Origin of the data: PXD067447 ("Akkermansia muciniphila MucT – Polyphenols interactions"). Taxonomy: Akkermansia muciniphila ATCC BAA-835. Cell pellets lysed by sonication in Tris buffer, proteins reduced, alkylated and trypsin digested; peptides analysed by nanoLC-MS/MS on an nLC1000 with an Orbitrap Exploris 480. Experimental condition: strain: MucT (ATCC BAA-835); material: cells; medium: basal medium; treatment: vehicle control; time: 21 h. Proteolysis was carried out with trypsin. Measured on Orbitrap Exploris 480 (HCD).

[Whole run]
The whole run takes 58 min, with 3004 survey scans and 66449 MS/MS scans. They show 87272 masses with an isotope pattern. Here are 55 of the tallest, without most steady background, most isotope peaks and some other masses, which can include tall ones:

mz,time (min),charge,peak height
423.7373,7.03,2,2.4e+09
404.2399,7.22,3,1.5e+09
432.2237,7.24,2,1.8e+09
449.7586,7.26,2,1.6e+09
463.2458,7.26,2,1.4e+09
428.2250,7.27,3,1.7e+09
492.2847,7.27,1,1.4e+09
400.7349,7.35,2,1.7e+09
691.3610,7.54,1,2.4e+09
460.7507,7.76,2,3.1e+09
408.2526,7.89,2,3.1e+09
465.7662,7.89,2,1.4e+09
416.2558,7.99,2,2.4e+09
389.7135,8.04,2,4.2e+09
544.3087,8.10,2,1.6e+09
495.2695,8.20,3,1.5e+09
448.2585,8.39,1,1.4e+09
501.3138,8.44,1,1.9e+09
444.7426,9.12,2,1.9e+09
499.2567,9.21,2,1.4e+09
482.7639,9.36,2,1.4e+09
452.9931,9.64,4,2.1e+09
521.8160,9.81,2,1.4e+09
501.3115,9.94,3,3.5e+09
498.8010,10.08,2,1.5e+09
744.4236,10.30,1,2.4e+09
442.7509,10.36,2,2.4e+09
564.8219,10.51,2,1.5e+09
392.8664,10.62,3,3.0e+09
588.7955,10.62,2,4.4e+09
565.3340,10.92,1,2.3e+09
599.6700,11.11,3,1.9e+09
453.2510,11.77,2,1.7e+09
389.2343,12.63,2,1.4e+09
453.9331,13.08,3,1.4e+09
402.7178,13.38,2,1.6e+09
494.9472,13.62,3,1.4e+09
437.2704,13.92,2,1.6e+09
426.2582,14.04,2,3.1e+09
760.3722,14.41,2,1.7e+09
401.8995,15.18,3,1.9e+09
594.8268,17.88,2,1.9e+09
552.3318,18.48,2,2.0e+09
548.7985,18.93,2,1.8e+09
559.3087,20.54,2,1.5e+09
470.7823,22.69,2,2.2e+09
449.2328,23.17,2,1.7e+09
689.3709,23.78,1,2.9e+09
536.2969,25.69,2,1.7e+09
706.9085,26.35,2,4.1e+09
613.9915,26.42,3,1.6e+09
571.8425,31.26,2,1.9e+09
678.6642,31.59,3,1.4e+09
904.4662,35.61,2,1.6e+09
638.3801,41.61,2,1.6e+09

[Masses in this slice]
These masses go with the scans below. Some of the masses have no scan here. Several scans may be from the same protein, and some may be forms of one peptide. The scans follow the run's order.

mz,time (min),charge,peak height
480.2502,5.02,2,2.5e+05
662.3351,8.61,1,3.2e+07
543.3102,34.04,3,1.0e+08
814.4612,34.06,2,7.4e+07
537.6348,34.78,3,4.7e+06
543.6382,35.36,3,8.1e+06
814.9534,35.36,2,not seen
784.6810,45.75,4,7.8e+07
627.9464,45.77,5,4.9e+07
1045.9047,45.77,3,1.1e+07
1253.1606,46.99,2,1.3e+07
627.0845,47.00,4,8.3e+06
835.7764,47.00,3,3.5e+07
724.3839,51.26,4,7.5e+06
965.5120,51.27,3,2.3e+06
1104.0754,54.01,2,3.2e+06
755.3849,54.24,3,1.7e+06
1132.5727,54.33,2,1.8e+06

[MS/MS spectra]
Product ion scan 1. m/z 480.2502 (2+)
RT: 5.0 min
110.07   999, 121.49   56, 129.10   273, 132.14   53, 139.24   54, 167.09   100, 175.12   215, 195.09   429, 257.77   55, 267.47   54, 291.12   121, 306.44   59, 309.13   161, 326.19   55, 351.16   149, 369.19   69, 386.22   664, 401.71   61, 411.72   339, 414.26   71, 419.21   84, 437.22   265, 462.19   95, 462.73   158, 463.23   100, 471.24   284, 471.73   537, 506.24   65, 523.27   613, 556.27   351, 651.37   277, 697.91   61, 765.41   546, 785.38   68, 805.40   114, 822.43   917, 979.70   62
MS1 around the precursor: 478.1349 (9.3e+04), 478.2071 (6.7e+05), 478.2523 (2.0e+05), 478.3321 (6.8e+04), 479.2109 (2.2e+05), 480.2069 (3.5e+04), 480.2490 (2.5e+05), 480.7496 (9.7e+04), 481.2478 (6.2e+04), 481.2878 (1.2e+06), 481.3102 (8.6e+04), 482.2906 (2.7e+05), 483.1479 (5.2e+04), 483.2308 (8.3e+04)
Marked peaks: 175.12 = y1 +R | 386.22 = y3 +PN | 523.27 = y4 +H | 651.37 = y5 +K | 326.19 = y5++ | 765.41 = y6 +N | 822.43 = y7 +G | 411.72 = y7++ | 195.09 = b2 +HG | 309.13 = b3 +N | 437.22 = b4 +K | 785.38 = b7 +HPN | 369.19 = y3-NH3 | 805.40 = y7-NH3 | 291.12 = b3-H2O | 419.21 = b4-H2O | 556.27 = b5-H2O | 167.09 = a2 | 471.24 = p-H2O++ | 471.73 = p-NH3++ | 110.07 = imm(H)
Candidates, best first:
#1 HGNKHPNR: very high, 99%
Protein: Verru_Chthon cassette protein A (Amuc_0172, B2ULX2)

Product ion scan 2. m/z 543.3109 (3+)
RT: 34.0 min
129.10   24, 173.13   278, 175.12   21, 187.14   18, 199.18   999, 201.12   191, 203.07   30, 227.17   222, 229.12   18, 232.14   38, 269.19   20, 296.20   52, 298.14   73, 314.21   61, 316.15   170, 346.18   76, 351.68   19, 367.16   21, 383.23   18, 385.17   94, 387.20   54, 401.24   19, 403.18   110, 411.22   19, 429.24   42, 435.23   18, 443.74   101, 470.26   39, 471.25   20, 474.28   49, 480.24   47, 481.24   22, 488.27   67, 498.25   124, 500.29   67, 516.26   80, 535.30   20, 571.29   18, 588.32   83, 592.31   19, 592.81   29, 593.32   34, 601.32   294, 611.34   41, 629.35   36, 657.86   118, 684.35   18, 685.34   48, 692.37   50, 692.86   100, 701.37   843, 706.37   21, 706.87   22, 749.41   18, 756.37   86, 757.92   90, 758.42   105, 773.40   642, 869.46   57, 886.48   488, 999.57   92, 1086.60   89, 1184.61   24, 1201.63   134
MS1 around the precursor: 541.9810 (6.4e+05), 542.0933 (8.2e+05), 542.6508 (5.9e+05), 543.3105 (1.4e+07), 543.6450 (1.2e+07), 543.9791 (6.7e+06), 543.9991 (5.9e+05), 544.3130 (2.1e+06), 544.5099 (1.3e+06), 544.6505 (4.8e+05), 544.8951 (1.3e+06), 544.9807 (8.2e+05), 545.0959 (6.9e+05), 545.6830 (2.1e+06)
Marked peaks: 175.12 = y1 +R | 232.14 = y2 +G | 346.18 = y3 +N | 474.28 = y4 +K | 588.32 = y5 +N | 351.68 = y6++ +N | 773.40 = y7 +A | 387.20 = y7++ | 886.48 = y8 +L | 443.74 = y8++ | 999.57 = y9 +L | 500.29 = y9++ | 1086.60 = y10 +S | 1201.63 = y11 +D | 601.32 = y11++ | 657.86 = y12++ +L | 701.37 = y13++ +S | 757.92 = y14++ +I | 227.17 = b2 +LI | 314.21 = b3 +S | 629.35 = b6 +LDS | 571.29 = y5-NH3 | 685.34 = y6-NH3 | 756.37 = y7-NH3 | 869.46 = y8-NH3 | 435.23 = y8-NH3++ | 1184.61 = y11-NH3 | 592.31 = y11-H2O++ | 592.81 = y11-NH3++ | 692.37 = y13-H2O++ | 692.86 = y13-NH3++ | 749.41 = y14-NH3++ | 296.20 = b3-H2O | 611.34 = b6-H2O | 199.18 = a2 | 173.13 = int IS-CO | 201.12 = int IS | 203.07 = int DS | 229.12 = int LD | 298.14 = int SLD-H2O | 316.15 = int SLD | 403.18 = int SLDS | 429.24 = int ISLD | 758.42 = y14++ isotope
Candidates, best first:
#1 LISLDSLLANNKNGR: very high, 99%
Protein: Verru_Chthon cassette protein A (Amuc_0172, B2ULX2)

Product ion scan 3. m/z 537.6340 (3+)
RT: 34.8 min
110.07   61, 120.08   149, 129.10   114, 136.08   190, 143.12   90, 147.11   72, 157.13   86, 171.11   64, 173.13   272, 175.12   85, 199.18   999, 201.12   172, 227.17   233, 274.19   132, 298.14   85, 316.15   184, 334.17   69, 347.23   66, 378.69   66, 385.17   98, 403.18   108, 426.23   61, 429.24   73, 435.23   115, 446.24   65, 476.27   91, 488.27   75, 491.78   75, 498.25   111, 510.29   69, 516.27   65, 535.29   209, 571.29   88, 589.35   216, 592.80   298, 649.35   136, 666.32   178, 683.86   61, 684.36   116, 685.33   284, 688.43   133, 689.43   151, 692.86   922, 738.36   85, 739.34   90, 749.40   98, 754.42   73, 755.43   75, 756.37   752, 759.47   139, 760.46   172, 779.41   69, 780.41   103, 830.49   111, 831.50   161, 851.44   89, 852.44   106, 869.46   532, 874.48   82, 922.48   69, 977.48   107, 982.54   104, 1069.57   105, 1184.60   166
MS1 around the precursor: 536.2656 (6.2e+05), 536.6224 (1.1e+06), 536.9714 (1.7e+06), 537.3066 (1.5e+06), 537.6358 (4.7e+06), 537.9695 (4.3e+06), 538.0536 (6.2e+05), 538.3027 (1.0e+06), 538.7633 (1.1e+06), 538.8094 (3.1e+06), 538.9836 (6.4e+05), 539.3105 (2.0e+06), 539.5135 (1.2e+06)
Marked peaks: 175.12 = y1 +R | 571.29 = y5 | 685.33 = y6 +N | 756.37 = y7 +A | 378.69 = y7++ | 869.46 = y8 +L | 435.23 = y8++ | 982.54 = y9 +L | 491.78 = y9++ | 1069.57 = y10 +S | 535.29 = y10++ | 1184.60 = y11 +D | 592.80 = y11++ | 649.35 = y12++ +L | 692.86 = y13++ +S | 749.40 = y14++ +I | 227.17 = b2 +LI | 739.34 = y7-NH3 | 683.86 = y13-H2O++ | 199.18 = a2 | 173.13 = int IS-CO | 201.12 = int IS | 298.14 = int SLD-H2O | 316.15 = int SLD | 403.18 = int SLDS | 429.24 = int ISLD
Candidates, best first:
#1 LISLDSLLANNKN(-nh3)GR: very low, 30%
#2 LISLDSLLANN(-nh3)KNGR: very low, 30%
#3 LISLDSLLAN(-nh3)NKNGR: very low, 10%
Too few site-determining ions to place the modification firmly.
Protein: Verru_Chthon cassette protein A (Amuc_0172, B2ULX2), if the peptide is right

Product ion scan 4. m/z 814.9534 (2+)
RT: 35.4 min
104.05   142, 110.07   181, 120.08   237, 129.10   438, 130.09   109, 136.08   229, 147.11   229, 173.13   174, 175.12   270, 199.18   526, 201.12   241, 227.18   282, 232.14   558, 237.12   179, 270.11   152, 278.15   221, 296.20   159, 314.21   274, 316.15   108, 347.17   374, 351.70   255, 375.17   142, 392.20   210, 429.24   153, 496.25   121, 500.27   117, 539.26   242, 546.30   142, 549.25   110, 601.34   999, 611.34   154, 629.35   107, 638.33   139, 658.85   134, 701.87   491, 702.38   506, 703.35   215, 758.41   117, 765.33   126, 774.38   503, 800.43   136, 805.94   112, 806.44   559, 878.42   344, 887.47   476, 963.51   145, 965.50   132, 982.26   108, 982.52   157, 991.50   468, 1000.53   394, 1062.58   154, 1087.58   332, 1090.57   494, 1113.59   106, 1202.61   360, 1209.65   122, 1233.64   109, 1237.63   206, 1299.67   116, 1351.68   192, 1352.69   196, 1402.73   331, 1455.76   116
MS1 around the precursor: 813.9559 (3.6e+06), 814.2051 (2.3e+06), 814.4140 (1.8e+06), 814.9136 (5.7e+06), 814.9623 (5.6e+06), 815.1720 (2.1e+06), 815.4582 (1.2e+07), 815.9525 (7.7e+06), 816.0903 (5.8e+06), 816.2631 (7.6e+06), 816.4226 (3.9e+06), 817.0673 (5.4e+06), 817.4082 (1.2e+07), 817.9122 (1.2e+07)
Against scan 2, this peptide measures about 0.98 Da heavier. Recurring here: that scan's b2, b3, b6, y1 and y2. Shifted by that mass: scan 2's y3 to 347.17, y7 to 774.38, y8 to 887.47, y10 to 1087.58, y11 to 1202.61.
Marked peaks: 175.12 = y1 +R | 232.14 = y2 +G | 347.17 = y3 +N(deam) | 703.35 = y6 +NNK | 774.38 = y7 +A | 887.47 = y8 +L | 1087.58 = y10 +SL | 1202.61 = y11 +D | 1402.73 = y13 +SL | 701.87 = y13++ | 758.41 = y14++ +I | 227.18 = b2 +LI | 314.21 = b3 +S | 629.35 = b6 +LDS | 296.20 = b3-H2O | 611.34 = b6-H2O | 199.18 = a2 | 806.44 = p-NH3++ | 316.15 = int SLD | 429.24 = int ISLD
Candidates, best first:
#1 LISLDSLLANNKN(deam)GR: very high, 98%
Protein: Verru_Chthon cassette protein A (Amuc_0172, B2ULX2)

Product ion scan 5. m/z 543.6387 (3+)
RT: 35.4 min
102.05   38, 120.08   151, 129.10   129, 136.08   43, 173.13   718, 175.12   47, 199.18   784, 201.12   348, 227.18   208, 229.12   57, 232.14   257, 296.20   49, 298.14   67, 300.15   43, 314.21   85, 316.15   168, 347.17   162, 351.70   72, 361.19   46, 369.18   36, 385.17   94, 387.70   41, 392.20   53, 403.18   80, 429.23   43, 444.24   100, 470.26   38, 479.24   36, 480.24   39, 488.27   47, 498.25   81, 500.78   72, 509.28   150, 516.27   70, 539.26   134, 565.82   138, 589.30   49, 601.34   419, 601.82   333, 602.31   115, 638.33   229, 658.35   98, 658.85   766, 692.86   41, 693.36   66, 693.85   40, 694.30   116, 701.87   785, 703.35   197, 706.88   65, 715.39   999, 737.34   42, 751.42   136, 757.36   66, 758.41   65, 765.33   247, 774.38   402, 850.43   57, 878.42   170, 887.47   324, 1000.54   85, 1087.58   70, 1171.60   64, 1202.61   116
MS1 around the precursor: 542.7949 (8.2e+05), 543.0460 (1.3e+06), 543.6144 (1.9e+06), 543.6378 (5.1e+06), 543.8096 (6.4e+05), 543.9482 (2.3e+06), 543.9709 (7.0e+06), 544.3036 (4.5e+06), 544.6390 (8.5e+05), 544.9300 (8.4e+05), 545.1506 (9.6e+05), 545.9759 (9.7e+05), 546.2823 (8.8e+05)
Same neutral mass as scan 4, at another charge and at about the same time. The peaks in common include scan 4's y3, y6, y7, y8, y10, y11, y13++ and y14++.
Marked peaks: 175.12 = y1 +R | 232.14 = y2 +G | 347.17 = y3 +N(deam) | 589.30 = y5 +NK | 703.35 = y6 +N | 774.38 = y7 +A | 387.70 = y7++ | 887.47 = y8 +L | 444.24 = y8++ | 500.78 = y9++ +L | 1087.58 = y10 +S | 1202.61 = y11 +D | 658.35 = y12++ +L | 701.87 = y13++ +S | 758.41 = y14++ +I | 227.18 = b2 +LI | 314.21 = b3 +S | 757.36 = y7-NH3 | 692.86 = y13-H2O++ | 296.20 = b3-H2O | 199.18 = a2 | 173.13 = int IS-CO | 201.12 = int IS | 229.12 = int LD | 298.14 = int SLD-H2O | 316.15 = int SLD | 403.18 = int SLDS | 429.23 = int ISLD | 693.36 = y13-H2O++ isotope
Candidates, best first:
#1 LISLDSLLANNKN(deam)GR: very high, 99%
Protein: Verru_Chthon cassette protein A (Amuc_0172, B2ULX2)

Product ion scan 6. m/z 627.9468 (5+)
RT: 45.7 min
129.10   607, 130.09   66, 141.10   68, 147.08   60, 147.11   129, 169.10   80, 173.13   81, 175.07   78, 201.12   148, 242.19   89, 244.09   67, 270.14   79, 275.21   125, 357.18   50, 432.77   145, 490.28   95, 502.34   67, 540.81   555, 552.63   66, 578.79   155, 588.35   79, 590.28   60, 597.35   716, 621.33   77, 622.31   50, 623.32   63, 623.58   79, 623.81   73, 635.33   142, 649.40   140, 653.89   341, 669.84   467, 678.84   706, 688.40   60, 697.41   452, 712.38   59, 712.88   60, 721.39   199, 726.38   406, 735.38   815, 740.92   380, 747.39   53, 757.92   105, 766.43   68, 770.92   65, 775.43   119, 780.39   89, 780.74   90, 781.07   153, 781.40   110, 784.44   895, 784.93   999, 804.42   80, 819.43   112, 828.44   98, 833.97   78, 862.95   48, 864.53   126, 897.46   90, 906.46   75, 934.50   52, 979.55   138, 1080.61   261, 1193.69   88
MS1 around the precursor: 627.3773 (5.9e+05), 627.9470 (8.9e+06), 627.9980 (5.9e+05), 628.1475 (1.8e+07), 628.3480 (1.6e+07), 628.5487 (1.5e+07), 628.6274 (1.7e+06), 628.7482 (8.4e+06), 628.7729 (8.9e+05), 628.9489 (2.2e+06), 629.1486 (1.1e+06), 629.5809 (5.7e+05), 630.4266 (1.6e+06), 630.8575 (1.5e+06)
Marked peaks: 147.11 = y1 +K | 275.21 = y2 +K | 502.34 = y5 +GGL | 649.40 = y6 +F | 864.53 = y8 +SK | 432.77 = y8++ | 979.55 = y9 +D | 490.28 = y9++ | 1080.61 = y10 +T | 540.81 = y10++ | 1193.69 = y11 +L | 597.35 = y11++ | 653.89 = y12++ +L | 697.41 = y13++ +S | 740.92 = y14++ +S | 784.44 = y15++ +S | 833.97 = y16++ +V | 242.19 = b2 +LK | 578.79 = b10++ | 635.33 = b11++ +I | 678.84 = b12++ +S | 735.38 = b13++ +L | 828.44 = b15++ +VS | 552.63 = b15+++ | 129.10 = y1-H2O | 130.09 = y1-NH3 | 588.35 = y11-H2O++ | 688.40 = y13-H2O++ | 775.43 = y15-H2O++ | 669.84 = b12-H2O++ | 726.38 = b13-H2O++ | 819.43 = b15-H2O++ | 862.95 = b16-H2O++ | 906.46 = b17-H2O++ | 147.08 = int SS-CO | 173.13 = int IS-CO | 175.07 = int SS | 201.12 = int IS
Candidates, best first:
#1 LKDLGDVYHDISLVSSSLLTDSKFGGLKK: very high, 99%
Protein: Verru_Chthon cassette protein A (Amuc_0172, B2ULX2)

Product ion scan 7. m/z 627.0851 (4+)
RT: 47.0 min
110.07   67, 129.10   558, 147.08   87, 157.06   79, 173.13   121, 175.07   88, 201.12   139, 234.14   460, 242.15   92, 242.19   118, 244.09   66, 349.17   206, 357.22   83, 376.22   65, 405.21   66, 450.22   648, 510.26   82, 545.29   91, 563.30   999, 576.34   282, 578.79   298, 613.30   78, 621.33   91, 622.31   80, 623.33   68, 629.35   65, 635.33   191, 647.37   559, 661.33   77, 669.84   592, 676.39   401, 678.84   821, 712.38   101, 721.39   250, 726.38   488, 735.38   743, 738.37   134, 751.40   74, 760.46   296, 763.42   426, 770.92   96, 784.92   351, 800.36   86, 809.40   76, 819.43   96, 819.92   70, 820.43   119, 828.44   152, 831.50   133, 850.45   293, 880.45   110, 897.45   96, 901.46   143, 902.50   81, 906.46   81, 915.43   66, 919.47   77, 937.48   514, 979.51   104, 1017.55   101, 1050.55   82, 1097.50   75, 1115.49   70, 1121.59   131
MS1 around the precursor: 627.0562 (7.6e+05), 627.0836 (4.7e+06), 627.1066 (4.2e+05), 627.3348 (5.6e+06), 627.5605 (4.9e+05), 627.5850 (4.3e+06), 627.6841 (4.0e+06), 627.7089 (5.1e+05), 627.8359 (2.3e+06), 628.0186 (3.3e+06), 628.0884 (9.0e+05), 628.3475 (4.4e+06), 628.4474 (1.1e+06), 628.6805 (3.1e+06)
Relative to scan 6, this peptide measures about 630.39 Da lighter. The peaks in common include scan 6's b2, b10++, b11++, b12++, b13++ and b15++. Moved by the same mass: scan 6's y8 to 234.14 (y2 here), y9 to 349.17 (y3 here), y10 to 450.22 (y4 here), y11 to 563.30 (y5 here).
Marked peaks: 234.14 = y2 +SK | 349.17 = y3 +D | 450.22 = y4 +T | 563.30 = y5 +L | 676.39 = y6 +L | 763.42 = y7 +S | 850.45 = y8 +S | 937.48 = y9 +S | 242.19 = b2 +LK | 578.79 = b10++ | 635.33 = b11++ +I | 678.84 = b12++ +S | 735.38 = b13++ +L | 784.92 = b14++ +V | 828.44 = b15++ +S | 129.10 = y1-H2O | 545.29 = y5-H2O | 919.47 = y9-H2O | 669.84 = b12-H2O++ | 726.38 = b13-H2O++ | 819.43 = b15-H2O++ | 819.92 = b15-NH3++ | 906.46 = b17-H2O++ | 147.08 = int SS-CO | 157.06 = int SS-H2O | 173.13 = int IS-CO | 175.07 = int SS | 201.12 = int IS | 110.07 = imm(H)
Candidates, best first:
#1 LKDLGDVYHDISLVSSSLLTDSK: very high, 99%
Protein: Verru_Chthon cassette protein A (Amuc_0172, B2ULX2)
Likely also present: AGLPDSPILDAAIATVQTK [z=3] - 242.15 = b3 | 376.22 = y3 | 576.34 = y5 | 647.37 = y6 | 751.40 = b8 | 760.46 = y7 | 831.50 = y8 | 979.51 = b10 | 1017.55 = y10 | 1050.55 = b11 | 1121.59 = b12

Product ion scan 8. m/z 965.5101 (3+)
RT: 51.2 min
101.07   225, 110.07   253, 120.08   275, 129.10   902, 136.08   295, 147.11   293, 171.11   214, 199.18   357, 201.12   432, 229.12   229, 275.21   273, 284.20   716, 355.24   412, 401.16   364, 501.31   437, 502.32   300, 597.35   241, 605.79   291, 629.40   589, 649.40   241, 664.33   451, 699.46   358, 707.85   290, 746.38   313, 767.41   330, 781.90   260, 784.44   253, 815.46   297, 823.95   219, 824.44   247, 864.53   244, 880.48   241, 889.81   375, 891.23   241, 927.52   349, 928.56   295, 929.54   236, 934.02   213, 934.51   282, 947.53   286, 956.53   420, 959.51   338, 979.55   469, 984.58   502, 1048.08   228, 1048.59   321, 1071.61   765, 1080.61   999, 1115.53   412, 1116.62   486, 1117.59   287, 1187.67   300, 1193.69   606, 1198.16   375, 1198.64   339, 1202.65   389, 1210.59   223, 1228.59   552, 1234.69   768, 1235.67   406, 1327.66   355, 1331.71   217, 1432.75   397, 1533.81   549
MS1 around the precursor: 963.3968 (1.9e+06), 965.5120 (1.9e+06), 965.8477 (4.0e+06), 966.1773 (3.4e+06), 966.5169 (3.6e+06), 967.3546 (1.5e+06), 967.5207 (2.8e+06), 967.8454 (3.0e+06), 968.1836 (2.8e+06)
Compared with scan 6, the neutral mass is about 241.19 Da lighter. Recurring here: scan 6's y2, y6, y8, y9, y10, y11, y11++ and y15++. Shifted by that mass, divided by the ion's charge: scan 6's b15++ to 707.85 (b13++ here).
Marked peaks: 147.11 = y1 +K | 275.21 = y2 +K | 649.40 = y6 | 864.53 = y8 +SK | 979.55 = y9 +D | 1080.61 = y10 +T | 1193.69 = y11 +L | 597.35 = y11++ | 784.44 = y15++ | 934.02 = y18++ +SLV | 1048.08 = y20++ +DI | 1116.62 = y21++ +H | 1198.16 = y22++ +Y | 229.12 = b2 +DL | 401.16 = b4 +GD | 1228.59 = b11 | 1327.66 = b12 +V | 664.33 = b12++ | 707.85 = b13++ +S | 129.10 = y1-H2O | 1210.59 = b11-H2O | 605.79 = b11-H2O++ | 201.12 = a2 | 959.51 = p-H2O+++ | 110.07 = imm(H) | 120.08 = imm(F) | 136.08 = imm(Y) | 1048.59 = y20++ isotope
Candidates, best first:
#1 DLGDVYHDISLVSSSLLTDSKFGGLKK: very high, 99%
Protein: Verru_Chthon cassette protein A (Amuc_0172, B2ULX2)

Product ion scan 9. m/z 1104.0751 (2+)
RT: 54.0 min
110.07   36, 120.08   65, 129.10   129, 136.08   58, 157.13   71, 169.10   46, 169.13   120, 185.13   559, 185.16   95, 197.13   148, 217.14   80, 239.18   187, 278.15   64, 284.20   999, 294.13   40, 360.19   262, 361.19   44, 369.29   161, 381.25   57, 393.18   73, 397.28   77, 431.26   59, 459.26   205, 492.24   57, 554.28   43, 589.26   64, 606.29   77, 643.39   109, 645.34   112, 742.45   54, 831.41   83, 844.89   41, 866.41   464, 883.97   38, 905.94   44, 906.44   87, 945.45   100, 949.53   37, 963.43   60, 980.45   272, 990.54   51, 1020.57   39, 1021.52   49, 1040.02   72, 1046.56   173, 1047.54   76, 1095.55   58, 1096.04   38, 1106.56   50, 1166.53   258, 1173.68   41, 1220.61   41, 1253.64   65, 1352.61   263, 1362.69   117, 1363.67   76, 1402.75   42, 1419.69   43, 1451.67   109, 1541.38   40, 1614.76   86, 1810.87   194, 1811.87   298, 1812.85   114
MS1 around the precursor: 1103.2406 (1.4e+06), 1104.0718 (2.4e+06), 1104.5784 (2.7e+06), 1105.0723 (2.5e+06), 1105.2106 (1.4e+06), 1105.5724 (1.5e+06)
Marked peaks: 278.15 = y2 +MK | 393.18 = y3 +D | 492.24 = y4 +V | 606.29 = y5 +N | 866.41 = y7 +PY | 980.45 = y8 +N | 1166.53 = y9 +W | 1352.61 = y10 +W | 1451.67 = y11 +V | 1614.76 = y12 +Y | 1810.87 = y14 +PV | 905.94 = y14++ | 1047.54 = y17++ +AVI | 185.13 = b2 +IA | 284.20 = b3 +V | 397.28 = b4 +I | 129.10 = y1-H2O | 589.26 = y5-NH3 | 963.43 = y8-NH3 | 157.13 = a2 | 369.29 = a4 | 1095.55 = p-NH3++ | 169.13 = int PV-CO | 197.13 = int PV | 360.19 = int PVY | 381.25 = int AVIP | 459.26 = int PVYV | 645.34 = int PVYVW | 136.08 = imm(Y) | 906.44 = y14++ isotope | 1811.87 = y14 isotope
Candidates, best first:
#1 IAVIPVYVWWNPYNVDMK: very high, 99%
Protein: Verru_Chthon cassette protein A (Amuc_0172, B2ULX2)

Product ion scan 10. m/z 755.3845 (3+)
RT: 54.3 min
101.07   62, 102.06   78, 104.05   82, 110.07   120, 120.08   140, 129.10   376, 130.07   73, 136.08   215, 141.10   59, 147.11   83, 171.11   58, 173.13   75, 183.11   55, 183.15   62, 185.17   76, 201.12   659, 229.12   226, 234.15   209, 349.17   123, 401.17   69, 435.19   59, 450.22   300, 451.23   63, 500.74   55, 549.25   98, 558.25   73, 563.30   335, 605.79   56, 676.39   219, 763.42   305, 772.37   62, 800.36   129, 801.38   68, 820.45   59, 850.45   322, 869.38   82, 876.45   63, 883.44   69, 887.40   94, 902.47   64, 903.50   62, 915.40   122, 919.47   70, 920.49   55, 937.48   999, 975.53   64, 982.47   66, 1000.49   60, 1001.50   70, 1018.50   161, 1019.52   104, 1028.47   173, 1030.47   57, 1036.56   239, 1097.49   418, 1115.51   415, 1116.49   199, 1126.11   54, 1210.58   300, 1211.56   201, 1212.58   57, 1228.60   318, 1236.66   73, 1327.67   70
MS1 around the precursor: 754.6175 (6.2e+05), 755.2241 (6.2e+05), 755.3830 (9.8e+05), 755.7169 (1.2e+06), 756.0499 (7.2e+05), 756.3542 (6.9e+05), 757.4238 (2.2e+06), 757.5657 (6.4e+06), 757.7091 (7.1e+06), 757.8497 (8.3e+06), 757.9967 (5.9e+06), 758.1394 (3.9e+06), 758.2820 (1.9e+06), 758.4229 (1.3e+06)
Against scan 7, the neutral mass is about 241.18 Da lighter. The peaks in common include that scan's y2, y3, y4, y5, y6, y7, y8 and y9. Moved by the same mass, divided by the ion's charge: that scan's b12++ to 558.25 (b10++ here).
Marked peaks: 147.11 = y1 +K | 234.15 = y2 +S | 349.17 = y3 +D | 450.22 = y4 +T | 563.30 = y5 +L | 676.39 = y6 +L | 763.42 = y7 +S | 850.45 = y8 +S | 937.48 = y9 +S | 1036.56 = y10 +V | 1236.66 = y12 +SL | 1018.50 = y19++ | 229.12 = b2 +DL | 401.17 = b4 +GD | 800.36 = b7 +VYH | 915.40 = b8 +D | 1028.47 = b9 +I | 1115.51 = b10 +S | 558.25 = b10++ | 1228.60 = b11 +L | 1327.67 = b12 +V | 129.10 = y1-H2O | 919.47 = y9-H2O | 1019.52 = y10-NH3 | 1097.49 = b10-H2O | 549.25 = b10-H2O++ | 1210.58 = b11-H2O | 605.79 = b11-H2O++ | 201.12 = a2 | 772.37 = a7 | 171.11 = int LG | 110.07 = imm(H) | 136.08 = imm(Y)
Candidates, best first:
#1 DLGDVYHDISLVSSSLLTDSK: very high, 99%
Protein: Verru_Chthon cassette protein A (Amuc_0172, B2ULX2)

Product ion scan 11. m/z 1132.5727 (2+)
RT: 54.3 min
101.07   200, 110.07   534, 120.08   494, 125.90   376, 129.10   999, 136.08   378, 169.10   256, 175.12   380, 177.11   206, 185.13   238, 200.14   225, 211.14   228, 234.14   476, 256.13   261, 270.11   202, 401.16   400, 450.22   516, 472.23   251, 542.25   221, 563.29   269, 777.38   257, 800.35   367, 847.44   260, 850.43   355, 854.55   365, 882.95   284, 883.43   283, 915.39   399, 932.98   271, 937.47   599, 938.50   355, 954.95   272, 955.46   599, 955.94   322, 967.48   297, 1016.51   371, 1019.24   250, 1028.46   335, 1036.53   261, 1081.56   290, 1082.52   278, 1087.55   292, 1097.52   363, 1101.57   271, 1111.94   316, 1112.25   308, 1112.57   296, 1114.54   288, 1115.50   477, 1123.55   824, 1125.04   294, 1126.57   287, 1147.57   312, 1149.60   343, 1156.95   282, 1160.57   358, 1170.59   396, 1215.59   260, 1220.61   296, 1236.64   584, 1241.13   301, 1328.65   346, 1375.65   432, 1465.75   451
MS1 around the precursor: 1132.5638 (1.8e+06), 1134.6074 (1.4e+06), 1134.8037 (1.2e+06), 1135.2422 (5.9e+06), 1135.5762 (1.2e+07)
Same neutral mass as scan 10, at another charge and at about the same time. The peaks in common include that scan's b8, b9, b10, y2, y4, y5, y9 and y12.
Marked peaks: 234.14 = y2 +SK | 450.22 = y4 +TD | 563.29 = y5 +L | 850.43 = y8 +SSL | 937.47 = y9 +S | 1036.53 = y10 +V | 1236.64 = y12 +SL | 882.95 = y16++ | 401.16 = b4 | 800.35 = b7 +VYH | 915.39 = b8 +D | 1028.46 = b9 +I | 1115.50 = b10 +S | 129.10 = y1-H2O | 1123.55 = p-H2O++ | 110.07 = imm(H) | 136.08 = imm(Y)
Candidates, best first:
#1 DLGDVYHDISLVSSSLLTDSK: high, 90%
Protein: Verru_Chthon cassette protein A (Amuc_0172, B2ULX2)

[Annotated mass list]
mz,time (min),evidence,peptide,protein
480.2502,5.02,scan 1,HGNKHPNR,Verru_Chthon cassette protein A (B2ULX2)
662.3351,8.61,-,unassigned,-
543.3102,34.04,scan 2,LISLDSLLANNKNGR,Verru_Chthon cassette protein A (B2ULX2)
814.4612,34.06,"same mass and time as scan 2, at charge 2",LISLDSLLANNKNGR,Verru_Chthon cassette protein A (B2ULX2)
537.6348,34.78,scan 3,LISLDSLLANNKN(-nh3)GR (only a guess),"Verru_Chthon cassette protein A (B2ULX2), if the peptide is right"
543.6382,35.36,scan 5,LISLDSLLANNKN(deam)GR,Verru_Chthon cassette protein A (B2ULX2)
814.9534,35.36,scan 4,LISLDSLLANNKN(deam)GR,Verru_Chthon cassette protein A (B2ULX2)
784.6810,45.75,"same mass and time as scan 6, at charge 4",LKDLGDVYHDISLVSSSLLTDSKFGGLKK,Verru_Chthon cassette protein A (B2ULX2)
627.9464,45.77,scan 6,LKDLGDVYHDISLVSSSLLTDSKFGGLKK,Verru_Chthon cassette protein A (B2ULX2)
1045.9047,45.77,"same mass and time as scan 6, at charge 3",LKDLGDVYHDISLVSSSLLTDSKFGGLKK,Verru_Chthon cassette protein A (B2ULX2)
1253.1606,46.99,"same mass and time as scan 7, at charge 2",LKDLGDVYHDISLVSSSLLTDSK,Verru_Chthon cassette protein A (B2ULX2)
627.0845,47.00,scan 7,LKDLGDVYHDISLVSSSLLTDSK,Verru_Chthon cassette protein A (B2ULX2)
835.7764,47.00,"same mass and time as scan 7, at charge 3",LKDLGDVYHDISLVSSSLLTDSK,Verru_Chthon cassette protein A (B2ULX2)
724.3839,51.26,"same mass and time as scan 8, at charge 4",DLGDVYHDISLVSSSLLTDSKFGGLKK,Verru_Chthon cassette protein A (B2ULX2)
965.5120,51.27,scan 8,DLGDVYHDISLVSSSLLTDSKFGGLKK,Verru_Chthon cassette protein A (B2ULX2)
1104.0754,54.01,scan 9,IAVIPVYVWWNPYNVDMK,Verru_Chthon cassette protein A (B2ULX2)
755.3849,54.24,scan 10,DLGDVYHDISLVSSSLLTDSK,Verru_Chthon cassette protein A (B2ULX2)
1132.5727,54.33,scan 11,DLGDVYHDISLVSSSLLTDSK,Verru_Chthon cassette protein A (B2ULX2)

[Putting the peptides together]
- Scans 1, 2, 4, 5, 6, 7, 8, 9, 10 and 11: 7 peptides of Verru_Chthon cassette protein A (Amuc_0172, B2ULX2). These scans cover residues 282-325, 442-449 and 457-474 of its 1299 residues. Scan 3 may belong here too.